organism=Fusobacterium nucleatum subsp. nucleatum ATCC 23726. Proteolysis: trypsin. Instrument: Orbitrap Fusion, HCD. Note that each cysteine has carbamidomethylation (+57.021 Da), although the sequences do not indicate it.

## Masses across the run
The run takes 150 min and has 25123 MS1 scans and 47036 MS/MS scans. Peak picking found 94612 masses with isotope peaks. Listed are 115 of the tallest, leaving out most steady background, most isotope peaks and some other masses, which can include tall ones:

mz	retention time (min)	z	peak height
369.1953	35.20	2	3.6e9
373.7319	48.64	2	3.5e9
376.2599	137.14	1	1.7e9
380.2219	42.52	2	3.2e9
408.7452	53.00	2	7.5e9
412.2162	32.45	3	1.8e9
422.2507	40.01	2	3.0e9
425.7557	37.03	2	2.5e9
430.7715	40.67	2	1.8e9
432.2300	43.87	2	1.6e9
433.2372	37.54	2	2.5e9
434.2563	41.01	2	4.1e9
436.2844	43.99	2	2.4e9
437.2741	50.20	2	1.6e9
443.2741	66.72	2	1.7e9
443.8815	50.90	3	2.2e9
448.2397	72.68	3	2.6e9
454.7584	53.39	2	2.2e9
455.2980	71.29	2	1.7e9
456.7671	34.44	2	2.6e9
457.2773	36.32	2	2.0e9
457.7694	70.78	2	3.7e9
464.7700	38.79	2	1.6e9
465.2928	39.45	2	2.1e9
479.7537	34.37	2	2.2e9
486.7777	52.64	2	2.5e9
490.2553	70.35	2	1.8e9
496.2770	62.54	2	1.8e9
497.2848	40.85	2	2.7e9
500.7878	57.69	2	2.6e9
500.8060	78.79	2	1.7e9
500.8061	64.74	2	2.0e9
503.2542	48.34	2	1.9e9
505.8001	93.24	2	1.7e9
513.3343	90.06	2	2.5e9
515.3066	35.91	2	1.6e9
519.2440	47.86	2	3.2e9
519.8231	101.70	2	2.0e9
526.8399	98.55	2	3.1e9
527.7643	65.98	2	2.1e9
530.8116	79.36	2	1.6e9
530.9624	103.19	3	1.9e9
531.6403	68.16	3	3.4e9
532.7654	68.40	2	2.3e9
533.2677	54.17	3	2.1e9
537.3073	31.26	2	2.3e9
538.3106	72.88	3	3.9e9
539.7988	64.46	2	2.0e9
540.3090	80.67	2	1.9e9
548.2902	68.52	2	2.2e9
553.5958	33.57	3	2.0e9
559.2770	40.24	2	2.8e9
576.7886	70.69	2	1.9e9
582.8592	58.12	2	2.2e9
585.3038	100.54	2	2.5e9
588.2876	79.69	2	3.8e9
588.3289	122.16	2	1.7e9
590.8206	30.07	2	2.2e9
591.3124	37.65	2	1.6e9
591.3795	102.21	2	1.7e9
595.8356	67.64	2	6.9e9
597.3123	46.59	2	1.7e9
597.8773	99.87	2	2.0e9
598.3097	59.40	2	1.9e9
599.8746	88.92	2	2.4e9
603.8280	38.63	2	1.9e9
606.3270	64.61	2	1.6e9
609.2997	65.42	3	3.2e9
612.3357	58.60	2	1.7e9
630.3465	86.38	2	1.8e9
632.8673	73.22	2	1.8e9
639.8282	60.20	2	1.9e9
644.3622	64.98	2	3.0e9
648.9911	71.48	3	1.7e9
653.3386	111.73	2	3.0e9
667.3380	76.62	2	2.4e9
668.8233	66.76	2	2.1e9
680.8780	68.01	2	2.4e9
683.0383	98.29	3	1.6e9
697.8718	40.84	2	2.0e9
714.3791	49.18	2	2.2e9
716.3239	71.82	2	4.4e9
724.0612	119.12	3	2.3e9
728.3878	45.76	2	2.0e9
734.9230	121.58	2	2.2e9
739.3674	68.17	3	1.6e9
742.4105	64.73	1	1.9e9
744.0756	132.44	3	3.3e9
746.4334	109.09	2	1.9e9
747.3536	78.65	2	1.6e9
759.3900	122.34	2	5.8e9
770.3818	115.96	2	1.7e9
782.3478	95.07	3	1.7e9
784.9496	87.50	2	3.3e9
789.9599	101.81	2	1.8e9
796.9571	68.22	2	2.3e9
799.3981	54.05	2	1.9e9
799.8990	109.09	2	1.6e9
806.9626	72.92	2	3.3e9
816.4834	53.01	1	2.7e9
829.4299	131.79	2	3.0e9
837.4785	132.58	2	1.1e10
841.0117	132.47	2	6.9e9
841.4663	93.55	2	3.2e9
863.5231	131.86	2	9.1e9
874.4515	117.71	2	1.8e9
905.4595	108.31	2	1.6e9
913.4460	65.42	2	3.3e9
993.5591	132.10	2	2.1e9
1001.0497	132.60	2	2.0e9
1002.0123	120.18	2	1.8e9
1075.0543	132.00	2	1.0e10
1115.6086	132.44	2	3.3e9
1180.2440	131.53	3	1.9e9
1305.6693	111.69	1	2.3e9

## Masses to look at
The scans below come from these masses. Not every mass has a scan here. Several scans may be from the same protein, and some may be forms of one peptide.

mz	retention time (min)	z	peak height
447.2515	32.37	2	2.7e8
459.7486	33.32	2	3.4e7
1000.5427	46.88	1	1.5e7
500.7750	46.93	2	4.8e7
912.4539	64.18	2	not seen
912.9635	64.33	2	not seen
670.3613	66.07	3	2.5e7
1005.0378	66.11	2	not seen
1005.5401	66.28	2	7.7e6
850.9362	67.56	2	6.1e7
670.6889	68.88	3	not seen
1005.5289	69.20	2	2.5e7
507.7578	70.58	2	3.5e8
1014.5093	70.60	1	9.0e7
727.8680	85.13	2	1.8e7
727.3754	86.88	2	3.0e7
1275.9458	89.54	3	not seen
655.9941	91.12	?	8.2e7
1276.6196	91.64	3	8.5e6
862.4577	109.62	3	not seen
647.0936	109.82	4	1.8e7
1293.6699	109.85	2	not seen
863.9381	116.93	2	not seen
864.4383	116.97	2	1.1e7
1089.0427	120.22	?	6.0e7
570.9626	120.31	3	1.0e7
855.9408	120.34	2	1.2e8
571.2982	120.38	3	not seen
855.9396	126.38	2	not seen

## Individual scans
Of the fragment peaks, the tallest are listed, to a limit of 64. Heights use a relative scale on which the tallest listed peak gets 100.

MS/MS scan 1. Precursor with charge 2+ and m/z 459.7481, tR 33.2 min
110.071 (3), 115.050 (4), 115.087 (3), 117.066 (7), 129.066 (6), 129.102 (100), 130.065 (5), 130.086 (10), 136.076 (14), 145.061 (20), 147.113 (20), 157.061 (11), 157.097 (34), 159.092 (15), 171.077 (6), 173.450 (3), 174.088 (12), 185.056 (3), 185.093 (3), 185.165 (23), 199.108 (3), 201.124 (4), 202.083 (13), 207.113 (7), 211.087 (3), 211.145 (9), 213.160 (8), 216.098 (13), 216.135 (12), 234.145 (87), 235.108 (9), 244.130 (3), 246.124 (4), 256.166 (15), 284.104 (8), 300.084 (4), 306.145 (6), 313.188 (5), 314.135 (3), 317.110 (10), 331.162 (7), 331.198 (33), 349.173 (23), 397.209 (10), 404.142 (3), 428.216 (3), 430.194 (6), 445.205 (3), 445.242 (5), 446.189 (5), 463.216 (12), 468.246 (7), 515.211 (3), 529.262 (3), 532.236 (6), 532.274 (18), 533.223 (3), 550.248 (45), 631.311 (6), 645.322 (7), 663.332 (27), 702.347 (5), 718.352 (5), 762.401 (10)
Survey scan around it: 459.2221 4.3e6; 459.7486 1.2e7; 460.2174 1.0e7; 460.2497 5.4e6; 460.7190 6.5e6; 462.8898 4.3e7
First choice: GVVLSNN(+0.98)SK
Match confidence: very strong
Next best: none
Protein: Autotransporter domain-containing protein (C7Y58_04335, A0ABM6TPN3)
Matched peaks:
129.102: a2
130.086: y1-17
147.113: y1
157.097: b2
174.088: internal-SN-28
185.165: internal-VL-28
201.124: internal-LS
202.083: internal-SN
213.160: internal-VL
216.135: y2-18
234.145: y2
256.166: b3
317.110: internal-SNN(+0.98)
331.162: y3-18
349.173: y3
404.142: internal-SNN(+0.98)S
430.194: internal-LSNN(+0.98)
445.205: y4-18
446.189: y4-17
463.216: y4
532.236: y5-18
533.223: y5-17
550.248: y5
645.322: y6-18
663.332: y6
762.401: y7

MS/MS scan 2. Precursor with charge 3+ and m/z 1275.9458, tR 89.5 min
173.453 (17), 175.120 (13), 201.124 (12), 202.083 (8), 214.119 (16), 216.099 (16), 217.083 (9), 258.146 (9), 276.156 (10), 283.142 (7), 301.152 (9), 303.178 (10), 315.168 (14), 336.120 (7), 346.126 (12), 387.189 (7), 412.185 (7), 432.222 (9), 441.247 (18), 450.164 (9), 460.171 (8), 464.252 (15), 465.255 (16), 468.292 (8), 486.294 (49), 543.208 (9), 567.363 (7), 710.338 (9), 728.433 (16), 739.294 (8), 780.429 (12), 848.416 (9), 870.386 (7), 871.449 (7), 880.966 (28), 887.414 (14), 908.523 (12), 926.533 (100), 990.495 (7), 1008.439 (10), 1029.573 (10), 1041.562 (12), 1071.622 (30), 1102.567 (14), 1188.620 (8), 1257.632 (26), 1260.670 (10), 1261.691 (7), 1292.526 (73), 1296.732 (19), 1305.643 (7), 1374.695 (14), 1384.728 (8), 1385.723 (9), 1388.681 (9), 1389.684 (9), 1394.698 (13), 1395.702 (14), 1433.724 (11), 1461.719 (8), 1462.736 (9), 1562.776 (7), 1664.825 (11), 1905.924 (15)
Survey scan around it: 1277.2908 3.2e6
First choice: VNSEETNITVANYGDITVGGGATTSGEFDPTGGKPLEK
Match confidence: strong
Next best: none
Protein: Autotransporter domain-containing protein (C7Y58_04335, A0ABM6TPN3)
Matched peaks:
214.119: b2
216.099: internal-TGG
258.146: y2-18
276.156: y2
283.142: b3-18
301.152: b3
315.168: internal-TVGG
336.120: internal-YGD
346.126: internal-SEE
387.189: internal-GDIT
412.185: b4-18
441.247: internal-PTGGK
450.164: internal-NYGD
460.171: internal-NSEE
486.294: y4
728.433: y7
870.386: b8-17
887.414: b8
908.523: y9-18
926.533: y9
1041.562: y10
1188.620: y11
1374.695: y13
1461.719: y14
1562.776: y15
1905.924: y20

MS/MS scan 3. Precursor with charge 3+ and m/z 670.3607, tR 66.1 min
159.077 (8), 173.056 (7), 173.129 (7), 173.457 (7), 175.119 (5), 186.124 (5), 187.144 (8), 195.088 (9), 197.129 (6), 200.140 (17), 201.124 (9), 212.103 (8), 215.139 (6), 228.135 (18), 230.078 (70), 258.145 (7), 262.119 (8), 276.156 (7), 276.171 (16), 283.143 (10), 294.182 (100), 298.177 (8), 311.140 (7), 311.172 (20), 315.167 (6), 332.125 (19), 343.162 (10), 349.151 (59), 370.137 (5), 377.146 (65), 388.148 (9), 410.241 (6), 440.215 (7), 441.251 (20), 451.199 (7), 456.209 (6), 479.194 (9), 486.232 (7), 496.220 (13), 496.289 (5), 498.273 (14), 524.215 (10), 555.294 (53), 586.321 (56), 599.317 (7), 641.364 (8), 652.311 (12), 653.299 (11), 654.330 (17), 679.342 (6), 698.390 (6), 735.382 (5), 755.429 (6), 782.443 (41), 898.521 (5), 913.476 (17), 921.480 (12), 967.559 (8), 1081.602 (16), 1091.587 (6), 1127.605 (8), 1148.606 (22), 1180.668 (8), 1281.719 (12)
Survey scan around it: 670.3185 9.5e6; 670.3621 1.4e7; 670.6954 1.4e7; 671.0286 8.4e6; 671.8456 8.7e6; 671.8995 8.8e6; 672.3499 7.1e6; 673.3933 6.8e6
First choice: GTNDINITVNGKPVPNVEK
Match confidence: very strong
Next best: none
Protein: Autotransporter domain-containing protein (C7Y58_04335, A0ABM6TPN3)
Matched peaks:
159.077: b2
258.145: y2-18
276.156: y2
294.182: internal-PVP
311.172: internal-VPN
315.167: internal-TVN
343.162: internal-NDI
370.137: b4-18
388.148: b4
410.241: internal-VPNV
440.215: internal-PNVE
586.321: y5
641.364: y12^2
654.330: b13-17^2
782.443: y7
967.559: y9
1081.602: y10
1180.668: y11
1281.719: y12

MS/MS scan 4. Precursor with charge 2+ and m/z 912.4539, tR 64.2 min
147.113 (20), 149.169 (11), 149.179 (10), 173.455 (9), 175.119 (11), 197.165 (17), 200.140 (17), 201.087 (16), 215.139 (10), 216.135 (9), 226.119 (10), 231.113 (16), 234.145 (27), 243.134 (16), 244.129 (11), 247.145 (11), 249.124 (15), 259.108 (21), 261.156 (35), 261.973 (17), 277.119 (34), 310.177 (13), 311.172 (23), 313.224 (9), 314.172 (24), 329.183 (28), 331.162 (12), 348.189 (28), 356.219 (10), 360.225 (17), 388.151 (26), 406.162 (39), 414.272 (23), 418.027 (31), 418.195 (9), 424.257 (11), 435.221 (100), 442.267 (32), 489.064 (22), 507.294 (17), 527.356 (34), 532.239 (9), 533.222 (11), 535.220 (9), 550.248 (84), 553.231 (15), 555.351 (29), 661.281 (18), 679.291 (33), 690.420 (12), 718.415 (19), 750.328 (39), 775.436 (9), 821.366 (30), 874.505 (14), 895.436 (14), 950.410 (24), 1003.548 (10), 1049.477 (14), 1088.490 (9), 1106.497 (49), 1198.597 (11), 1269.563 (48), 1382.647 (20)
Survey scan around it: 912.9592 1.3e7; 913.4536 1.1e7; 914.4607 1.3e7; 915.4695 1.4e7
First choice: KAELLYGVEAAEN(+0.98)SNSK
Match confidence: very strong
Next best: none
Protein: Autotransporter domain-containing protein (C7Y58_04335, A0ABM6TPN3)
Matched peaks:
147.113: y1
200.140: b2
201.087: internal-AE
215.139: internal-EL-28
216.135: y2-18
234.145: y2
243.134: internal-EL
311.172: b3-18
314.172: internal-AEL
329.183: b3
331.162: y3-17
348.189: y3
356.219: internal-ELL
414.272: a4
418.195: y4-17
424.257: b4-18
435.221: y4
442.267: b4
527.356: a5
532.239: y5-18
533.222: y5-17
550.248: y5
555.351: b5
661.281: y6-18
679.291: y6
690.420: a6
718.415: b6
750.328: y7
775.436: b7
821.366: y8
874.505: b8
950.410: y9
1003.548: b9
1049.477: y10
1088.490: y11-18
1106.497: y11
1269.563: y12
1382.647: y13

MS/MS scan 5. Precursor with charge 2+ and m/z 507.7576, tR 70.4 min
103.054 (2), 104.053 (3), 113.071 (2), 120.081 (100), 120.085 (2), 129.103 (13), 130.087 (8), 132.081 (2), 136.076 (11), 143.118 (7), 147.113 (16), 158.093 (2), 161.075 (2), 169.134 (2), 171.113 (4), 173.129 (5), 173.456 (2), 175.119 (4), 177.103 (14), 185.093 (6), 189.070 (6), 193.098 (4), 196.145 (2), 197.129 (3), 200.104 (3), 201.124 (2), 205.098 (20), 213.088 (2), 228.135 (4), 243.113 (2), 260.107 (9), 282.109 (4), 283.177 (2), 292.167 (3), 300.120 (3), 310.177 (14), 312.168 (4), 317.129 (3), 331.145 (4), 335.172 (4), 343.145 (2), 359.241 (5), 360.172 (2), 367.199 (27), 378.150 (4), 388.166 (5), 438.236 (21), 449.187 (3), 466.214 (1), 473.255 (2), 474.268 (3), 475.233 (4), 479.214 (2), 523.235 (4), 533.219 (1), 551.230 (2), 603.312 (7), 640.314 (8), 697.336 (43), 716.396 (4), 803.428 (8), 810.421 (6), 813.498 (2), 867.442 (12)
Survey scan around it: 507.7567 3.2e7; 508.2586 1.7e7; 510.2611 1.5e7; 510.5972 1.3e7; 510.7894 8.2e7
First choice: FGIGMAAGYK
Match confidence: very strong
Next best: none
Protein: Autotransporter domain-containing protein (C7Y58_04335, A0ABM6TPN3)
Matched peaks:
104.053: immonium M
120.081: immonium F
129.103: y1-18
130.087: y1-17
136.076: immonium Y
143.118: internal-GI-28
147.113: y1
161.075: internal-GM-28
171.113: internal-GI
177.103: a2
189.070: internal-GM
200.104: internal-AAG
205.098: b2
228.135: internal-GIG
260.107: internal-GMA
292.167: y2-18
310.177: y2
331.145: internal-GMAA
367.199: y3
438.236: y4
640.314: y6
697.336: y7
810.421: y8
867.442: y9

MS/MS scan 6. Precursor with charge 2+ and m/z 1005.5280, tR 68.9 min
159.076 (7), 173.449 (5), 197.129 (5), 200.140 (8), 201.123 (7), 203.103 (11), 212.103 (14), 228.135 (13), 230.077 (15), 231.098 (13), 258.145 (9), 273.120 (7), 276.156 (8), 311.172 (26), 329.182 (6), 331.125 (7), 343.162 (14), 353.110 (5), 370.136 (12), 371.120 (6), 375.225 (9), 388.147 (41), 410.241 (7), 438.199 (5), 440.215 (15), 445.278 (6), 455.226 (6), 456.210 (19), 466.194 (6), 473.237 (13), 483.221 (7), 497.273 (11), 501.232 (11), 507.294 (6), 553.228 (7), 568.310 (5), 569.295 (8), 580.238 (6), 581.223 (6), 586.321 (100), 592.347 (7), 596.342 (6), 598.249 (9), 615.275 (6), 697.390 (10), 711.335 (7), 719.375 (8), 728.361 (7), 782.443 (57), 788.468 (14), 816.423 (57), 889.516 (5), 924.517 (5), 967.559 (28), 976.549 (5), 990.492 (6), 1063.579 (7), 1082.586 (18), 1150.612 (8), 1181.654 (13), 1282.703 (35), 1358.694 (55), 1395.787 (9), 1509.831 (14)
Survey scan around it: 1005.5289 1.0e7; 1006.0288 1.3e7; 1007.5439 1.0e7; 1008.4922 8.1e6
Relative to scan 3, the neutral mass is about 0.98 Da heavier. Recurring here: scan 3's b2, b4, y2, y5, y7 and y9. Moved by the same mass: scan 3's y10 to 1082.586, y11 to 1181.654, y12 to 1282.703.
First choice: GTNDINITVN(+0.98)GKPVPNVEK
Match confidence: very strong
Next best: none
Protein: Autotransporter domain-containing protein (C7Y58_04335, A0ABM6TPN3)
Matched peaks:
159.076: b2
197.129: internal-PV
200.140: internal-IN-28
201.123: internal-TV
212.103: internal-PN
228.135: internal-IN
230.077: internal-ND
258.145: y2-18
273.120: b3
276.156: y2
311.172: internal-VPN
329.182: internal-NIT
331.125: internal-TND
343.162: internal-NDI
370.136: b4-18
371.120: b4-17
375.225: y3
388.147: b4
410.241: internal-VPNV
440.215: internal-PNVE
473.237: a5
483.221: b5-18
501.232: b5
507.294: internal-PVPNV
568.310: y5-18
569.295: y5-17
586.321: y5
598.249: b6-17
615.275: b6
711.335: b7-17
728.361: b7
782.443: y7
967.559: y9
1082.586: y10
1181.654: y11
1282.703: y12
1395.787: y13
1509.831: y14

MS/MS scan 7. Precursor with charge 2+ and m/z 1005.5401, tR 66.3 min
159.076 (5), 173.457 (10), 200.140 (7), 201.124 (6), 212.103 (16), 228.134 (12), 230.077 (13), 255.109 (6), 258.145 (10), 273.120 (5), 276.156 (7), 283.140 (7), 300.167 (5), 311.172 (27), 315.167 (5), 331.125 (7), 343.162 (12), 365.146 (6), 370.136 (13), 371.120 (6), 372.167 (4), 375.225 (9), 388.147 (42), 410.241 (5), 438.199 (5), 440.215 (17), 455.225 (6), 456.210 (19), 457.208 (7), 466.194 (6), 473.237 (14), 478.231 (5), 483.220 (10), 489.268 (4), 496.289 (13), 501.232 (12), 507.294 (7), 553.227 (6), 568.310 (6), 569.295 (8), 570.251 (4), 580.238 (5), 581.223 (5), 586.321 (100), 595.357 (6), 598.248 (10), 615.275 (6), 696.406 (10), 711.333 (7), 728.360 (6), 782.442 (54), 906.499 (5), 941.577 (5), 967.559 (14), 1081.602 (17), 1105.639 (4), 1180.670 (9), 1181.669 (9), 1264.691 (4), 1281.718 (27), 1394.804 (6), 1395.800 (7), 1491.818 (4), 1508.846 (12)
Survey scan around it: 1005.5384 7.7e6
First choice: GTNDINITVNGKPVPNVEK via the M+1 peak
Match confidence: very strong
Next best: none
Protein: Autotransporter domain-containing protein (C7Y58_04335, A0ABM6TPN3)
Matched peaks:
159.076: b2
200.140: internal-IN-28
201.124: internal-TV
212.103: internal-PN
228.134: internal-IN
230.077: internal-ND
255.109: b3-18
258.145: y2-18
273.120: b3
276.156: y2
300.167: internal-NGK
311.172: internal-VPN
315.167: internal-TVN
331.125: internal-TND
343.162: internal-NDI
370.136: b4-18
371.120: b4-17
375.225: y3
388.147: b4
410.241: internal-VPNV
440.215: internal-PNVE
457.208: internal-NDIN
473.237: a5
483.220: b5-18
489.268: y4
501.232: b5
507.294: internal-PVPNV
568.310: y5-18
569.295: y5-17
586.321: y5
598.248: b6-17
615.275: b6
711.333: b7-17
728.360: b7
782.442: y7
967.559: y9
1081.602: y10
1180.670: y11
1181.669: y11+i
1264.691: y12-17
1281.718: y12
1394.804: y13
1395.800: y13+i
1491.818: y14-17
1508.846: y14

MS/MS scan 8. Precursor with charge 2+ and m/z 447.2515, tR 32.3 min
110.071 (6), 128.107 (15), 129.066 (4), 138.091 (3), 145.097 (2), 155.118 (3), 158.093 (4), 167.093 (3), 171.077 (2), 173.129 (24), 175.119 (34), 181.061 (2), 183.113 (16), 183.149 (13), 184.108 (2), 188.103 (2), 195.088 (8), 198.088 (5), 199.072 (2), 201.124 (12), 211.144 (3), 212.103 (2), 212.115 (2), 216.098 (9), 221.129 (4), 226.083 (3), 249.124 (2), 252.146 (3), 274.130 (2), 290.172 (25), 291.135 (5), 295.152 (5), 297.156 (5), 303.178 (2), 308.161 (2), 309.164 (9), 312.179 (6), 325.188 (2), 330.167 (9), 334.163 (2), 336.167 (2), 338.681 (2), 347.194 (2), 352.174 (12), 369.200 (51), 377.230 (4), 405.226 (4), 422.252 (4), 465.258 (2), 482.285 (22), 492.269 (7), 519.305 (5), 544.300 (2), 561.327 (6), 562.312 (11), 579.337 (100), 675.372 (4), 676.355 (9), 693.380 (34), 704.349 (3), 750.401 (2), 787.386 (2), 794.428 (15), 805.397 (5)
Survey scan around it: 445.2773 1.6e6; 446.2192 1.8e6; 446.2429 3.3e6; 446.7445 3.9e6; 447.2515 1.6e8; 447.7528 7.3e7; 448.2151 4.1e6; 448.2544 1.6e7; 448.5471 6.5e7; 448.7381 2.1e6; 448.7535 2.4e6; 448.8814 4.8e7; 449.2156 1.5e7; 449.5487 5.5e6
First choice: VTNPIGHR
Match confidence: very strong
Next best: none
Protein: Autotransporter domain-containing protein (C7Y58_04335, A0ABM6TPN3)
Matched peaks:
110.071: immonium H
158.093: y1-17
167.093: internal-GH-28
173.129: a2
175.119: y1
183.113: b2-18
183.149: internal-PI-28
184.108: internal-NP-28
188.103: internal-TN-28
195.088: internal-GH
198.088: internal-TN-18
201.124: b2
211.144: internal-PI
212.103: internal-NP
216.098: internal-TN
290.172: y5^2
295.152: y2-17
297.156: b3-18
312.179: y2
325.188: internal-NPI
338.681: y6-17^2
347.194: y6^2
352.174: y3-17
369.200: y3
405.226: internal-PIGH
465.258: y4-17
482.285: y4
562.312: y5-17
579.337: y5
676.355: y6-17
693.380: y6
794.428: y7

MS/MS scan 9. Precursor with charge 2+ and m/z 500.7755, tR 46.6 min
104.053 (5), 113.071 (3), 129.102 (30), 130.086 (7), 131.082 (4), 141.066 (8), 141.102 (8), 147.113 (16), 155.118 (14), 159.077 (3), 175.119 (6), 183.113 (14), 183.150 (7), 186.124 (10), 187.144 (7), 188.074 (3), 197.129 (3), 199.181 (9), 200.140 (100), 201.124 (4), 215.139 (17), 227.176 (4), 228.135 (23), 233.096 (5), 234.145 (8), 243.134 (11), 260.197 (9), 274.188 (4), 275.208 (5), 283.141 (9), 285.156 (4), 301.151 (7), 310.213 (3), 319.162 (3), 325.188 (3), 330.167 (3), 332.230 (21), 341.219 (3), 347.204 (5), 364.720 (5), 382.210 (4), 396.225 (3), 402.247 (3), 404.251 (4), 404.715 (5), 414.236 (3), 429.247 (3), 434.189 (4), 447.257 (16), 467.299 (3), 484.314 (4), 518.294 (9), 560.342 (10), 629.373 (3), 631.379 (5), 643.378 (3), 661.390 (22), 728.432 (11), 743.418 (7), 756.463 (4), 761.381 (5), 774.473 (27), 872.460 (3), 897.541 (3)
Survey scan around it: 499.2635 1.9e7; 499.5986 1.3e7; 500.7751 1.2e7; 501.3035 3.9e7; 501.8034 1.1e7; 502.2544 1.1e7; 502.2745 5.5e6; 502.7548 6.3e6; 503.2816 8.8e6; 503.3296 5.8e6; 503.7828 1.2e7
First choice: GTNPINGLSK
Match confidence: strong
Next best: none
Protein: Autotransporter domain-containing protein (C7Y58_04335, A0ABM6TPN3)
Matched peaks:
129.102: y1-18
130.086: y1-17
131.082: a2
141.066: b2-18
147.113: y1
159.077: b2
234.145: y2
364.720: y7^2
404.251: y4
518.294: y5
631.379: y6
728.432: y7

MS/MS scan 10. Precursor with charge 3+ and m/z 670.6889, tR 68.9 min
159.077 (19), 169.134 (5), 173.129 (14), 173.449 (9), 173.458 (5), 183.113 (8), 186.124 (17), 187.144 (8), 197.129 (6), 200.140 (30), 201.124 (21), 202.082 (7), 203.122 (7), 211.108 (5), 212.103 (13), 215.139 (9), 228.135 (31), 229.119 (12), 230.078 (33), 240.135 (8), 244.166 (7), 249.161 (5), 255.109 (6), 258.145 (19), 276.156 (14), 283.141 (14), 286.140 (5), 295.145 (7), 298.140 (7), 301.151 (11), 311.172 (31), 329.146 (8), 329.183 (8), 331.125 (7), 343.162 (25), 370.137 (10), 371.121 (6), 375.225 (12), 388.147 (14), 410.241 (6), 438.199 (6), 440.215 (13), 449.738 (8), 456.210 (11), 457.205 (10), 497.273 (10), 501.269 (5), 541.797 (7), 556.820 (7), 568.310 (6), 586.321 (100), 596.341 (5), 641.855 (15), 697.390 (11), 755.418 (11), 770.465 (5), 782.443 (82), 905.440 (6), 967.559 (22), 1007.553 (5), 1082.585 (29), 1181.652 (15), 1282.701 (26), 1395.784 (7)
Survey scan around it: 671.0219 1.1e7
The same neutral mass as scan 6, in a different charge state and at about the same time. Recurring here: that scan's y3, y5, y7, y9, y10, y11, y12 and y13.
First choice: GTNDINITVN(+0.98)GKPVPNVEK
Match confidence: very strong
Next best: none
Protein: Autotransporter domain-containing protein (C7Y58_04335, A0ABM6TPN3)
Matched peaks:
159.077: b2
169.134: internal-PV-28
173.129: internal-TV-28
183.113: internal-TV-18
186.124: internal-GK
187.144: internal-IT-28
197.129: internal-PV
200.140: internal-IN-28
201.124: internal-TV
202.082: internal-ND-28
212.103: internal-PN
215.139: internal-IT
228.135: internal-IN
229.119: internal-DI
230.078: internal-ND
255.109: b3-18
258.145: y2-18
276.156: y2
301.151: internal-N(+0.98)GK
311.172: internal-VPN
329.183: internal-NIT
331.125: internal-TND
343.162: internal-NDI
370.137: b4-18
371.121: b4-17
375.225: y3
388.147: b4
410.241: internal-VPNV
440.215: internal-PNVE
457.205: internal-NDIN
541.797: y10^2
568.310: y5-18
586.321: y5
641.855: y12^2
755.418: y14^2
782.443: y7
967.559: y9
1082.585: y10
1181.652: y11
1282.701: y12
1395.784: y13

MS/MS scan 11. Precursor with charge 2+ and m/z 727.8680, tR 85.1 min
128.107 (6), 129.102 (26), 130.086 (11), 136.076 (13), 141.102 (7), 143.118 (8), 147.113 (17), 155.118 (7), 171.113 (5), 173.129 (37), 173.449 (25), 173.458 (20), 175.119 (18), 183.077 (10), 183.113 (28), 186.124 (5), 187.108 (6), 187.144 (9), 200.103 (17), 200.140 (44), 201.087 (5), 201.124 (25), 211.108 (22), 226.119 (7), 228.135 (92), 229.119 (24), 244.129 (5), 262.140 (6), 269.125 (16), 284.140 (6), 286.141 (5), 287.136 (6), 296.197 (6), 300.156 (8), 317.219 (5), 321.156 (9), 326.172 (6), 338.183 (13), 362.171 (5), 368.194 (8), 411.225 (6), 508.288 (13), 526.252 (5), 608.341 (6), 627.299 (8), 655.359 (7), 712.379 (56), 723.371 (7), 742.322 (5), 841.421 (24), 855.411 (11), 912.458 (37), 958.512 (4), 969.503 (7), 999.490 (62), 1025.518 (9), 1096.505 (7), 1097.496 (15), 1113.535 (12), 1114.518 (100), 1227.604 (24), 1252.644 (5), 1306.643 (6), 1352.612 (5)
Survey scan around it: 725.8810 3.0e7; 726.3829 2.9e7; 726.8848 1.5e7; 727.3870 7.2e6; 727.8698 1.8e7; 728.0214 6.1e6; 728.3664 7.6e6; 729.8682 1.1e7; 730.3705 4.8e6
First choice: ININ(+0.98)SAEGFGIYR
Match confidence: very strong
Next best: none
Protein: Autotransporter domain-containing protein (C7Y58_04335, A0ABM6TPN3)
Matched peaks:
136.076: immonium Y
143.118: internal-GI-28
171.113: internal-GI
175.119: y1
183.077: internal-AE-18
200.140: a2
201.087: internal-AE
201.124: internal-IN(+0.98)-28
211.108: b2-17
228.135: b2
229.119: internal-IN(+0.98)
321.156: y2-17
338.183: y2
508.288: y4
526.252: b5-17
655.359: y5
712.379: y6
841.421: y7
912.458: y8
999.490: y9
1096.505: y10-18
1097.496: y10-17
1114.518: y10
1227.604: y11

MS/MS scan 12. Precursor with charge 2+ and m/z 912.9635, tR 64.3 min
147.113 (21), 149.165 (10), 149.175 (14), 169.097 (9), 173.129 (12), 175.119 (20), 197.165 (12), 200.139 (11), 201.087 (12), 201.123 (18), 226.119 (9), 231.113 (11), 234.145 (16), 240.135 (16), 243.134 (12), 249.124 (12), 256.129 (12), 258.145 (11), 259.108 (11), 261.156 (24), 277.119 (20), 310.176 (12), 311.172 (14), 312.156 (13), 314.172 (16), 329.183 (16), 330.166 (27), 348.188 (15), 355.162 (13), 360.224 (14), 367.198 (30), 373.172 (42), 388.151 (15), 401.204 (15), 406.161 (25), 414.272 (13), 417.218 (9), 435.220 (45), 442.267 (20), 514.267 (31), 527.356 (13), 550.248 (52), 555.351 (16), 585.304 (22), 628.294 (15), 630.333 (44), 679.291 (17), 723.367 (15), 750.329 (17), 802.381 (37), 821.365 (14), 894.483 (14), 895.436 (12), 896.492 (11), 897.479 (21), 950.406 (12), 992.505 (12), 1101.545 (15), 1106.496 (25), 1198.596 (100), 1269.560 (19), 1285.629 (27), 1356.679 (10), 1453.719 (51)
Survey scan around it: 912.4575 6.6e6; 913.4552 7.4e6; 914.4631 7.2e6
First choice: KAELLYGVEAAEN(+0.98)SNSK via the M+1 peak
Match confidence: strong
Next best: none
Protein: Autotransporter domain-containing protein (C7Y58_04335, A0ABM6TPN3)
Matched peaks:
147.113: y1
200.139: b2
234.145: y2
311.172: b3-18
312.156: b3-17
314.172: internal-AEL
329.183: b3
348.188: y3
414.272: a4
435.220: y4
442.267: b4
527.356: a5
550.248: y5
555.351: b5
679.291: y6
750.329: y7
821.365: y8
950.406: y9
1106.496: y11
1269.560: y12

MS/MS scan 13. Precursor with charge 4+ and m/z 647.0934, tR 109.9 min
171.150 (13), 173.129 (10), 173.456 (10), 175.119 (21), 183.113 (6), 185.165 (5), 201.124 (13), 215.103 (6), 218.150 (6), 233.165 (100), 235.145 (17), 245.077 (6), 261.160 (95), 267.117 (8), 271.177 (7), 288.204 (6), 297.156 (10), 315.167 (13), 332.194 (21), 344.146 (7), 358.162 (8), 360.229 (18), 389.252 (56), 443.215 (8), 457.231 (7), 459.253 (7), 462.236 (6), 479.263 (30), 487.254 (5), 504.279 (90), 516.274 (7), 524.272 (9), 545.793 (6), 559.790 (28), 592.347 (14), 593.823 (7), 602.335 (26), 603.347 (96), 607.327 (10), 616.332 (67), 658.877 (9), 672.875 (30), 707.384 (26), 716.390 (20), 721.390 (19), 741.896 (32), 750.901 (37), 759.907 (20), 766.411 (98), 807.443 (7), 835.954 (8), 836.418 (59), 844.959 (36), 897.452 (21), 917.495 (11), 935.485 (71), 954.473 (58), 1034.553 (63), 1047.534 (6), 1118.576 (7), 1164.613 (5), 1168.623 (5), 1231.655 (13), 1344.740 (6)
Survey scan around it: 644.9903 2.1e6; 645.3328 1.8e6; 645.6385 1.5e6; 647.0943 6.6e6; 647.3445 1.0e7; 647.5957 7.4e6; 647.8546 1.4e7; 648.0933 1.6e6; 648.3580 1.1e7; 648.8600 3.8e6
First choice: VTNPIGHRGDALISSLGMYVDTLR
Match confidence: very strong
Next best: none
Protein: Autotransporter domain-containing protein (C7Y58_04335, A0ABM6TPN3)
Matched peaks:
173.129: a2
175.119: y1
183.113: b2-18
201.124: b2
215.103: internal-VD
271.177: y2-17
288.204: y2
297.156: b3-18
315.167: b3
389.252: y3
487.254: y4-17
504.279: y4
524.272: b10^2
559.790: b11^2
603.347: y5
607.327: b18^3
616.332: b12^2
672.875: b13^2
707.384: b14-18^2
716.390: b14^2
750.901: b15-18^2
759.907: b15^2
766.411: y6
807.443: b16-18^2
835.954: b17-18^2
844.959: b17^2
897.452: y7
954.473: y8
1047.534: b10
1118.576: b11
1231.655: b12
1344.740: b13

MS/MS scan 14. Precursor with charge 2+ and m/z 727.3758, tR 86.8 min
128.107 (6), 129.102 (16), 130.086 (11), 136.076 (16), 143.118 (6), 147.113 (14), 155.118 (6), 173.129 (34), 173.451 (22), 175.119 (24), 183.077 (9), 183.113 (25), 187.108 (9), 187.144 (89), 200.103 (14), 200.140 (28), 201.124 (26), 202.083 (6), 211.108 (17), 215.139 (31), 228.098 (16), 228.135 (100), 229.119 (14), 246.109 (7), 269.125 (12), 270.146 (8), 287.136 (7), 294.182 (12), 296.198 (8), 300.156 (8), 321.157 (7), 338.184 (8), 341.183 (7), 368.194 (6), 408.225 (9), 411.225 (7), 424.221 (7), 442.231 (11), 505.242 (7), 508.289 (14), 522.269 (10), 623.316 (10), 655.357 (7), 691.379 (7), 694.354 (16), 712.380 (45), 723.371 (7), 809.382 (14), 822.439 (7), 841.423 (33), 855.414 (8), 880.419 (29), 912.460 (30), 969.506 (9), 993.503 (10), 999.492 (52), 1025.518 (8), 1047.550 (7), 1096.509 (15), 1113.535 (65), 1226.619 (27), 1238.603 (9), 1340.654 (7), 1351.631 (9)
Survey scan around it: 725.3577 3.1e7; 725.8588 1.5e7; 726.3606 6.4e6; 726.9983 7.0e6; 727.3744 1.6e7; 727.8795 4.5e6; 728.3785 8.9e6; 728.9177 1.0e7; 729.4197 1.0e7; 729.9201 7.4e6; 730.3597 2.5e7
Compared with scan 11, the neutral mass is about 0.98 Da lighter. The peaks in common include that scan's y1, y2, y4, y5, y6, y7, y8 and y9. Moved by the same mass: scan 11's y10 to 1113.535, y11 to 1226.619.
First choice: ININSAEGFGIYR
Match confidence: very strong
Next best: none
Protein: Autotransporter domain-containing protein (C7Y58_04335, A0ABM6TPN3)
Matched peaks:
136.076: immonium Y
175.119: y1
200.140: a2
202.083: internal-NS
211.108: b2-17
228.135: b2
321.157: y2-17
338.184: y2
508.289: y4
655.357: y5
712.380: y6
841.423: y7
912.460: y8
999.492: y9
1096.509: y10-17
1113.535: y10
1226.619: y11
1340.654: y12

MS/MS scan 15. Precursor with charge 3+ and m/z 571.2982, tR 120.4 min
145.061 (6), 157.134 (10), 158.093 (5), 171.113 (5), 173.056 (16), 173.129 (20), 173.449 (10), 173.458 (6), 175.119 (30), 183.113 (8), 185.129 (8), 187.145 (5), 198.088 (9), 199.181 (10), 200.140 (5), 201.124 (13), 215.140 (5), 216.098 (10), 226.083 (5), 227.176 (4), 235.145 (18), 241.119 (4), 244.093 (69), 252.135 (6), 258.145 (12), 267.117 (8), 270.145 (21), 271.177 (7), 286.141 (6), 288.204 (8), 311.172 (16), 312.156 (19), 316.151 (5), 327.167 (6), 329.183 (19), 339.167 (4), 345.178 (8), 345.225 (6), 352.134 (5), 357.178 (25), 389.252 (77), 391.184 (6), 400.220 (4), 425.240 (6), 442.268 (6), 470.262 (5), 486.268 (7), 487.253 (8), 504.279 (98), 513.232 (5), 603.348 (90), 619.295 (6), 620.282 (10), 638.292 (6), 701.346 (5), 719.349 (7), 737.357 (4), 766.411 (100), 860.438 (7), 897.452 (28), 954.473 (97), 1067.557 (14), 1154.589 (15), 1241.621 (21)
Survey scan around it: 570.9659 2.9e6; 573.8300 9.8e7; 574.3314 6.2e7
First choice: GDALISSLGMYVDTLR via the M+1 peak
Match confidence: very strong
Next best: none
Protein: Autotransporter domain-containing protein (C7Y58_04335, A0ABM6TPN3)
Matched peaks:
145.061: a2
157.134: internal-AL-28
158.093: y1-17
171.113: internal-LG
173.056: b2
173.129: internal-IS-28
175.119: y1
183.113: internal-IS-18
185.129: internal-AL
187.145: internal-TL-28
199.181: internal-LI-28
201.124: internal-IS
215.140: internal-TL
216.098: a3
226.083: b3-18
227.176: internal-LI
244.093: b3
258.145: internal-SLG
271.177: y2-17
288.204: y2
316.151: internal-VDT
329.183: a4
339.167: b4-18
345.178: internal-SSLG
352.134: internal-GMY
357.178: b4
389.252: y3
442.268: a5
470.262: b5
486.268: y4-18
487.253: y4-17
504.279: y4
603.348: y5
766.411: y6
897.452: y7
954.473: y8
1067.557: y9
1154.589: y10
1241.621: y11

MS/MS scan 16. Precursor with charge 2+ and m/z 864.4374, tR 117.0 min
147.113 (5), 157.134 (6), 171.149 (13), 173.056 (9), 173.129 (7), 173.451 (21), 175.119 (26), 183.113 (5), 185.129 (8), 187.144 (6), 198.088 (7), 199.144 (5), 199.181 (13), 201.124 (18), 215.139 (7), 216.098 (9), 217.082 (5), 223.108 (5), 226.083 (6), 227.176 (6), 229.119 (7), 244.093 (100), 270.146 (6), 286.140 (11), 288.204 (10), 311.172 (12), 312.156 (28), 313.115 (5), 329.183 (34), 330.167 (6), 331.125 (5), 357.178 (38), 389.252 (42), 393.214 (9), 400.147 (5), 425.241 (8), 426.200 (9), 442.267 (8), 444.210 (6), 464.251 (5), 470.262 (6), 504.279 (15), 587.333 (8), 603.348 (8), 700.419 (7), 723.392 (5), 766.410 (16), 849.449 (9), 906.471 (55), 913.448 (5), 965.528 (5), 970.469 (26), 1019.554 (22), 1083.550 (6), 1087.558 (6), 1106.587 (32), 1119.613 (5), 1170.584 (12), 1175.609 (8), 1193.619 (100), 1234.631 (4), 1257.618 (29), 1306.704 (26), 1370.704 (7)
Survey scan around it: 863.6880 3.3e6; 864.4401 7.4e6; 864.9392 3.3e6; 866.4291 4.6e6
First choice: GDALISSLGM(+15.99)YVDTLR via the M+1 peak
Match confidence: very strong
Next best: none
Protein: Autotransporter domain-containing protein (C7Y58_04335, A0ABM6TPN3)
Matched peaks:
173.056: b2
175.119: y1
216.098: a3
226.083: b3-18
244.093: b3
288.204: y2
312.156: internal-DTL-18
329.183: a4
330.167: internal-DTL
357.178: b4
389.252: y3
442.267: a5
470.262: b5
504.279: y4
603.348: y5
766.410: y6
849.449: y7-64
906.471: y8-64
913.448: y7
970.469: y8
1019.554: y9-64
1083.550: y9
1106.587: y10-64
1170.584: y10
1193.619: y11-64
1257.618: y11
1306.704: y12-64
1370.704: y12

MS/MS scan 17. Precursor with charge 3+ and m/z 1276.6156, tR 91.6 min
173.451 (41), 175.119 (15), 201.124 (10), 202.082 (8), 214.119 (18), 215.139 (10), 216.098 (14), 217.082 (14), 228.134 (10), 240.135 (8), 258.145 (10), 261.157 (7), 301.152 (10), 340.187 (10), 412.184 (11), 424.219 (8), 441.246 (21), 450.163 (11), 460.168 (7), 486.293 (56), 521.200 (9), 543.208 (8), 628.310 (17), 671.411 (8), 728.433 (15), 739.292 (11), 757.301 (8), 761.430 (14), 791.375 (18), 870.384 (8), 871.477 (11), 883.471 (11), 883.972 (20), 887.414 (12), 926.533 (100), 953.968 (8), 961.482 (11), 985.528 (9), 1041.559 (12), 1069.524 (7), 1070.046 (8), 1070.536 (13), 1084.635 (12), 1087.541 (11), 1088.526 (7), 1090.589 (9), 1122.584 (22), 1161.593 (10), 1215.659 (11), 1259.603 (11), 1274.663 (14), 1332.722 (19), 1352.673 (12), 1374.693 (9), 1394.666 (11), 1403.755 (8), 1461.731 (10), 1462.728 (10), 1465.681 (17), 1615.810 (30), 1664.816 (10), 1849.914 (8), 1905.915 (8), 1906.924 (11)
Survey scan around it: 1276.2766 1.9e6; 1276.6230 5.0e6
First choice: VNSEETNITVANYGDITVGGGATTSGEFDPTGGKPLEK via the M+2 peak
Match confidence: moderate
Next best: VNSEETNITVAN(+0.98)YGDITVGGGATTSGEFDPTGGKPLEK via the M+1 peak [very weak]
The 1 Da shift has two readings: isotope or deamidation.
Protein: Autotransporter domain-containing protein (C7Y58_04335, A0ABM6TPN3)
Matched peaks (best match):
214.119: b2
216.098: internal-TGG
258.145: y2-18
301.152: b3
340.187: internal-PLE
412.184: b4-18
441.246: internal-PTGGK
450.163: internal-NYGD
460.168: internal-NSEE
486.293: y4
671.411: y6
728.433: y7
757.301: b7-17
870.384: b8-17
887.414: b8
926.533: y9
1041.559: y10
1069.524: b10-18
1070.536: b10-18+i
1374.693: y13
1461.731: y14
1462.728: y14+i
1905.915: y20
1906.924: y20+i

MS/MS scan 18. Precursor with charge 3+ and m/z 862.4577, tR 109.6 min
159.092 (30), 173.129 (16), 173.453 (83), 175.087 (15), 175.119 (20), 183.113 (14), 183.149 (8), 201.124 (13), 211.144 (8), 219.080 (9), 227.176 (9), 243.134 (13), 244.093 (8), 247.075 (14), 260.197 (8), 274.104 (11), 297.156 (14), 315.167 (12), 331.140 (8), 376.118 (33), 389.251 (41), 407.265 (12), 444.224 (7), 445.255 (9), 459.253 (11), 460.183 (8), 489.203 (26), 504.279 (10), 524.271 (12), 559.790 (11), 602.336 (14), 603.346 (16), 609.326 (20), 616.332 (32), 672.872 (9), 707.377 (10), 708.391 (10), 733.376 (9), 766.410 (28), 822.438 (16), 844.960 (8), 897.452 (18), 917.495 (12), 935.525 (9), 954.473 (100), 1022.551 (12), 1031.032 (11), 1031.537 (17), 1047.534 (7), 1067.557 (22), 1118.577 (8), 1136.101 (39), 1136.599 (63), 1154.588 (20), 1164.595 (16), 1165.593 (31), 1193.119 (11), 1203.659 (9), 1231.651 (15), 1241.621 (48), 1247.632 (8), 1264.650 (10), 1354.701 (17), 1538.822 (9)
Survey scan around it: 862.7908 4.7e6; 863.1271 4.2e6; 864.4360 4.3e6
The same neutral mass as scan 13, in a different charge state and at about the same time. The peaks in common include scan 13's b17^2, y1, y3, y4, y5, y6, y7 and y8.
First choice: VTNPIGHRGDALISSLGMYVDTLR
Match confidence: very strong
Next best: none
Protein: Autotransporter domain-containing protein (C7Y58_04335, A0ABM6TPN3)
Matched peaks:
173.129: a2
175.119: y1
183.113: b2-18
183.149: internal-PI-28
201.124: b2
211.144: internal-PI
227.176: internal-LI
244.093: internal-GDA
297.156: b3-18
315.167: b3
389.251: y3
504.279: y4
524.271: b10^2
559.790: b11^2
603.346: y5
616.332: b12^2
672.872: b13^2
766.410: y6
844.960: b17^2
897.452: y7
954.473: y8
1031.032: y19^2
1031.537: y19^2+i
1047.534: b10
1067.557: y9
1118.577: b11
1136.101: y21^2
1136.599: y21^2+i
1154.588: y10
1193.119: y22^2
1203.659: a12
1231.651: b12
1241.621: y11
1354.701: y12
1538.822: y14

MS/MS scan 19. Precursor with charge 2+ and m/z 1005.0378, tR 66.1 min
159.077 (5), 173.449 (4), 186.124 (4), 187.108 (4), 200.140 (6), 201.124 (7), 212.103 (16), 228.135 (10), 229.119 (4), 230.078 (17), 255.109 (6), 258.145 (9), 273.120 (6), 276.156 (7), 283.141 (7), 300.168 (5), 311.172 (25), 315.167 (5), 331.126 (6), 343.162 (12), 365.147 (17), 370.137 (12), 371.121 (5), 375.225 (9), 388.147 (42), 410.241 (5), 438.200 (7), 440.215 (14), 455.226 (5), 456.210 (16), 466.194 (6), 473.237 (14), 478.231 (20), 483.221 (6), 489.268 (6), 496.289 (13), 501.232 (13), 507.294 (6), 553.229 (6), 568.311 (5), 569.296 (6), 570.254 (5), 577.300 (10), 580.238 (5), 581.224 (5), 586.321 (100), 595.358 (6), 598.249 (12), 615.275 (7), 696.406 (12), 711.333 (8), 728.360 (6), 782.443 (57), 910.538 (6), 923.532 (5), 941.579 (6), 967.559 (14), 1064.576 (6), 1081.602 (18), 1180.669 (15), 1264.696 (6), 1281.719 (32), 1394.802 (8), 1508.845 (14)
Same neutral mass as scan 3, in a different charge state and at about the same time. The peaks in common include that scan's b4, y2, y5, y7, y9, y10, y11 and y12.
First choice: GTNDINITVNGKPVPNVEK
Match confidence: very strong
Next best: none
Protein: Autotransporter domain-containing protein (C7Y58_04335, A0ABM6TPN3)
Matched peaks:
159.077: b2
186.124: internal-GK
200.140: internal-IN-28
201.124: internal-TV
212.103: internal-PN
228.135: internal-IN
229.119: internal-DI
230.078: internal-ND
255.109: b3-18
258.145: y2-18
273.120: b3
276.156: y2
300.168: internal-NGK
311.172: internal-VPN
315.167: internal-TVN
331.126: internal-TND
343.162: internal-NDI
370.137: b4-18
371.121: b4-17
375.225: y3
388.147: b4
410.241: internal-VPNV
440.215: internal-PNVE
473.237: a5
483.221: b5-18
489.268: y4
501.232: b5
507.294: internal-PVPNV
568.311: y5-18
569.296: y5-17
586.321: y5
598.249: b6-17
615.275: b6
711.333: b7-17
728.360: b7
782.443: y7
910.538: y8
967.559: y9
1064.576: y10-17
1081.602: y10
1180.669: y11
1264.696: y12-17
1281.719: y12
1394.802: y13
1508.845: y14

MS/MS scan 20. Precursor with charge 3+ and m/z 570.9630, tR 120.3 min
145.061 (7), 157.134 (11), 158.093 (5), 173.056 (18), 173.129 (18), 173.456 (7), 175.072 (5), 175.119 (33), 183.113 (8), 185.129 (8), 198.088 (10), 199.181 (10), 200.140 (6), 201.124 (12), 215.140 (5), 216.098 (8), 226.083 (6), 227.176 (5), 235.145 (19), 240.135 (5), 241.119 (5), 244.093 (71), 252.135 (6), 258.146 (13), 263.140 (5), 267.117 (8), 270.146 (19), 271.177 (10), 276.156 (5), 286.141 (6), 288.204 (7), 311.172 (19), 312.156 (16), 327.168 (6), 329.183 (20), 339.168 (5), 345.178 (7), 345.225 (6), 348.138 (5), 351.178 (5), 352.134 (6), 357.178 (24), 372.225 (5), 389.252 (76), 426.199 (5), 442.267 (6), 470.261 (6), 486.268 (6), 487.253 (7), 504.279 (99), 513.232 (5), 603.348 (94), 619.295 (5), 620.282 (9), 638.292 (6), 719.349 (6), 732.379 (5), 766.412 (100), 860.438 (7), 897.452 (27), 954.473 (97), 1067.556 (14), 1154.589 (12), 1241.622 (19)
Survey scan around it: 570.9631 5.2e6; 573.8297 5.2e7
Relative to scan 13, this peptide measures about 874.48 Da lighter. Recurring here: scan 13's y1, y2, y3, y4, y5, y6, y7 and y8. Moved by the same mass: that scan's b10 to 173.056 (b2 here), b11 to 244.093 (b3 here), b12 to 357.178 (b4 here), b13 to 470.261 (b5 here).
First choice: GDALISSLGMYVDTLR
Match confidence: very strong
Next best: none
Protein: Autotransporter domain-containing protein (C7Y58_04335, A0ABM6TPN3)
Matched peaks:
145.061: a2
157.134: internal-AL-28
158.093: y1-17
173.056: b2
173.129: internal-IS-28
175.072: internal-SS
175.119: y1
183.113: internal-IS-18
185.129: internal-AL
199.181: internal-LI-28
201.124: internal-IS
215.140: internal-TL
216.098: a3
226.083: b3-18
227.176: internal-LI
235.145: internal-YV-28
240.135: internal-SLG-18
244.093: b3
258.146: internal-SLG
263.140: internal-YV
271.177: y2-17
288.204: y2
329.183: a4
339.168: b4-18
345.178: internal-SSLG
352.134: internal-GMY
357.178: b4
372.225: y3-17
389.252: y3
442.267: a5
470.261: b5
486.268: y4-18
487.253: y4-17
504.279: y4
603.348: y5
766.412: y6
897.452: y7
954.473: y8
1067.556: y9
1154.589: y10
1241.622: y11

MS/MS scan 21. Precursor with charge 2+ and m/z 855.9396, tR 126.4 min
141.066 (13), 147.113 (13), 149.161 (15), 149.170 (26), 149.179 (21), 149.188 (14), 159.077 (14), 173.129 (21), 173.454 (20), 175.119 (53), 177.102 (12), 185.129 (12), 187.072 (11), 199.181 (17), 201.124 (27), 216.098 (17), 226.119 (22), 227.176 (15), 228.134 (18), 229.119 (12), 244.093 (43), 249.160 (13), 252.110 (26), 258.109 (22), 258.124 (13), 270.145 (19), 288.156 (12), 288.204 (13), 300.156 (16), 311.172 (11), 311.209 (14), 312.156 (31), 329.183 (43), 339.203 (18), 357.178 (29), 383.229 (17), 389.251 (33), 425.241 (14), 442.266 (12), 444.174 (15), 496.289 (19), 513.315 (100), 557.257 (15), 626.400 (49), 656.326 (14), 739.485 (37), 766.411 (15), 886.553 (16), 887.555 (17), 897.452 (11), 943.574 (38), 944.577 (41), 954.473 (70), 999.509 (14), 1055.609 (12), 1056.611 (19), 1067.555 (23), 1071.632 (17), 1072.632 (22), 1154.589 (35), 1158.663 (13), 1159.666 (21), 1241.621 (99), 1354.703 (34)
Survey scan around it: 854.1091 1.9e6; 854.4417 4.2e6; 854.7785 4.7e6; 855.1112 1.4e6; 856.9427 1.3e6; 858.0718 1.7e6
The same neutral mass as scan 20, at another charge, but 6 min later. Shared peaks include scan 20's y2, y3, y6, y7, y8, y9, y10 and y11.
First choice: GDALISSLGMYVDTLR
Match confidence: very strong
Next best: none
Protein: Autotransporter domain-containing protein (C7Y58_04335, A0ABM6TPN3)
Matched peaks:
175.119: y1
216.098: a3
244.093: b3
270.145: internal-ISS-18
288.156: internal-ISS
288.204: y2
300.156: internal-DAL
329.183: a4
357.178: b4
389.251: y3
766.411: y6
897.452: y7
954.473: y8
1067.555: y9
1154.589: y10
1241.621: y11
1354.703: y12

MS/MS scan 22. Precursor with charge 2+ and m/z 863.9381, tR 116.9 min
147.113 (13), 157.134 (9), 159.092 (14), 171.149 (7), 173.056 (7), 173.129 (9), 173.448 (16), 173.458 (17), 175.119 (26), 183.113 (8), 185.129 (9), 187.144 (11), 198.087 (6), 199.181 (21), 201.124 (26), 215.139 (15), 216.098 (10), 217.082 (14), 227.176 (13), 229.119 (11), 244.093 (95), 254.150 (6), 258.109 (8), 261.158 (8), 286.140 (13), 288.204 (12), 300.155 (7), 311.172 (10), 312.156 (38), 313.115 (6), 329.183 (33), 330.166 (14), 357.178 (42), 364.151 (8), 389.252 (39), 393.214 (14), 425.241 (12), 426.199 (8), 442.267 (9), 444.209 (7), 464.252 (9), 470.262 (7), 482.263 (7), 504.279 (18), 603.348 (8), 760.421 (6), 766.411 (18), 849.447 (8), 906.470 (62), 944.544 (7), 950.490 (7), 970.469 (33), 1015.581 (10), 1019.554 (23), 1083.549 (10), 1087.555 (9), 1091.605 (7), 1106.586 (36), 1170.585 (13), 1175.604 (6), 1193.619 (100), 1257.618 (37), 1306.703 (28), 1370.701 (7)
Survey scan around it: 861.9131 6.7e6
Relative to scan 20, the neutral mass is about 15.99 Da heavier. Recurring here: that scan's b4, b5, y1, y2, y3, y4, y5 and y6. Moved by the same mass: that scan's y8 to 970.469, y9 to 1083.549, y10 to 1170.585, y11 to 1257.618.
First choice: GDALISSLGM(+15.99)YVDTLR
Match confidence: very strong
Next best: none
Protein: Autotransporter domain-containing protein (C7Y58_04335, A0ABM6TPN3)
Matched peaks:
173.056: b2
175.119: y1
216.098: a3
244.093: b3
288.204: y2
300.155: internal-DAL
312.156: internal-DTL-18
329.183: a4
330.166: internal-DTL
357.178: b4
389.252: y3
442.267: a5
470.262: b5
504.279: y4
603.348: y5
766.411: y6
849.447: y7-64
906.470: y8-64
970.469: y8
1019.554: y9-64
1083.549: y9
1106.586: y10-64
1170.585: y10
1193.619: y11-64
1257.618: y11
1306.703: y12-64
1370.701: y12

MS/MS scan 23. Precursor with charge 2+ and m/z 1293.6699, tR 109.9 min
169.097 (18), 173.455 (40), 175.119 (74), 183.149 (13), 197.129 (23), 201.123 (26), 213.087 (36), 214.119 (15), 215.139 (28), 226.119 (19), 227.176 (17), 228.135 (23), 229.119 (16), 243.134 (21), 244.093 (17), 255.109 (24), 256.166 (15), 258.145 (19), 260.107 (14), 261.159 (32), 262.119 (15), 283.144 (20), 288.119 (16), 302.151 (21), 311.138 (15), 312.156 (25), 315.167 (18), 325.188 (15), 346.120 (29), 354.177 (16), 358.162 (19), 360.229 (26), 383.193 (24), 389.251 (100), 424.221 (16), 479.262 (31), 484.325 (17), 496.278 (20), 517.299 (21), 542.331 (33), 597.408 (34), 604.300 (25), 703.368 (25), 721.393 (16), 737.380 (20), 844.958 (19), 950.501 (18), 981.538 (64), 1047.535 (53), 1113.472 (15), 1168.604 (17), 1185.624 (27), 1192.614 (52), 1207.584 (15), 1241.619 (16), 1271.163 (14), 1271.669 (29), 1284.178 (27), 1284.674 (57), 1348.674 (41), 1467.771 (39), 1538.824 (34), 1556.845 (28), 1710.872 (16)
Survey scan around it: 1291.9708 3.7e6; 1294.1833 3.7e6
First choice: VTNPIGHRGDALISSLGMYVDTLR via the M+1 peak
Match confidence: strong
Next best: none
Protein: Autotransporter domain-containing protein (C7Y58_04335, A0ABM6TPN3)
Matched peaks:
175.119: y1
201.123: b2
244.093: internal-GDA
258.145: internal-SLG
302.151: internal-LGM
315.167: b3
325.188: internal-NPI
389.251: y3
844.958: b17^2
1047.535: b10
1241.619: y11
1284.178: p-18^2
1284.674: p-17^2
1538.824: y14
1710.872: y16

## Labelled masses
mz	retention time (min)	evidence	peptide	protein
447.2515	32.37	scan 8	VTNPIGHR	Autotransporter domain-containing protein (A0ABM6TPN3)
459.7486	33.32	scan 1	GVVLSNN(+0.98)SK	Autotransporter domain-containing protein (A0ABM6TPN3)
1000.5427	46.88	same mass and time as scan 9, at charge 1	GTNPINGLSK	Autotransporter domain-containing protein (A0ABM6TPN3)
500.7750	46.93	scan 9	GTNPINGLSK	Autotransporter domain-containing protein (A0ABM6TPN3)
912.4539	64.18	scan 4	KAELLYGVEAAEN(+0.98)SNSK	Autotransporter domain-containing protein (A0ABM6TPN3)
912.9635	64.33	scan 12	KAELLYGVEAAEN(+0.98)SNSK via the M+1 peak	Autotransporter domain-containing protein (A0ABM6TPN3)
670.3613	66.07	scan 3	GTNDINITVNGKPVPNVEK	Autotransporter domain-containing protein (A0ABM6TPN3)
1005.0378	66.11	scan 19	GTNDINITVNGKPVPNVEK	Autotransporter domain-containing protein (A0ABM6TPN3)
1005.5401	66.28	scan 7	GTNDINITVNGKPVPNVEK via the M+1 peak	Autotransporter domain-containing protein (A0ABM6TPN3)
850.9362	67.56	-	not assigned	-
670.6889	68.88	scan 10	GTNDINITVN(+0.98)GKPVPNVEK	Autotransporter domain-containing protein (A0ABM6TPN3)
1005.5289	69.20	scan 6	GTNDINITVN(+0.98)GKPVPNVEK	Autotransporter domain-containing protein (A0ABM6TPN3)
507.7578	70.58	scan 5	FGIGMAAGYK	Autotransporter domain-containing protein (A0ABM6TPN3)
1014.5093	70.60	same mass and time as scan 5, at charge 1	FGIGMAAGYK	Autotransporter domain-containing protein (A0ABM6TPN3)
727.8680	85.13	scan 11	ININ(+0.98)SAEGFGIYR	Autotransporter domain-containing protein (A0ABM6TPN3)
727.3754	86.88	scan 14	ININSAEGFGIYR	Autotransporter domain-containing protein (A0ABM6TPN3)
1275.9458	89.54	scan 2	VNSEETNITVANYGDITVGGGATTSGEFDPTGGKPLEK	Autotransporter domain-containing protein (A0ABM6TPN3)
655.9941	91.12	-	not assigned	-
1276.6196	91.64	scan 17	VNSEETNITVANYGDITVGGGATTSGEFDPTGGKPLEK via the M+2 peak (uncertain)	Autotransporter domain-containing protein (A0ABM6TPN3)
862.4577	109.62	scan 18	VTNPIGHRGDALISSLGMYVDTLR	Autotransporter domain-containing protein (A0ABM6TPN3)
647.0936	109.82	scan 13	VTNPIGHRGDALISSLGMYVDTLR	Autotransporter domain-containing protein (A0ABM6TPN3)
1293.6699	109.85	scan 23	VTNPIGHRGDALISSLGMYVDTLR via the M+1 peak	Autotransporter domain-containing protein (A0ABM6TPN3)
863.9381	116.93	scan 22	GDALISSLGM(+15.99)YVDTLR	Autotransporter domain-containing protein (A0ABM6TPN3)
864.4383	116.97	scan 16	GDALISSLGM(+15.99)YVDTLR via the M+1 peak	Autotransporter domain-containing protein (A0ABM6TPN3)
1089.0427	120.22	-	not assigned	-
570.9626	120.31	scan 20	GDALISSLGMYVDTLR	Autotransporter domain-containing protein (A0ABM6TPN3)
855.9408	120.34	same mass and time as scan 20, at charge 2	GDALISSLGMYVDTLR	Autotransporter domain-containing protein (A0ABM6TPN3)
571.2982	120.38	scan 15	GDALISSLGMYVDTLR via the M+1 peak	Autotransporter domain-containing protein (A0ABM6TPN3)
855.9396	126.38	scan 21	GDALISSLGMYVDTLR	Autotransporter domain-containing protein (A0ABM6TPN3)

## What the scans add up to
- Scans 1, 2, 3, 4, 5, 6, 7, 8, 9, 10, 11, 12, 13, 14, 15, 16, 17, 18, 19, 20, 21, 22 and 23: 10 peptides of Autotransporter domain-containing protein (C7Y58_04335, A0ABM6TPN3). These scans cover residues 1438-1447, 1522-1530, 1539-1589, 1601-1653 and 1658-1674 of its 2105 residues.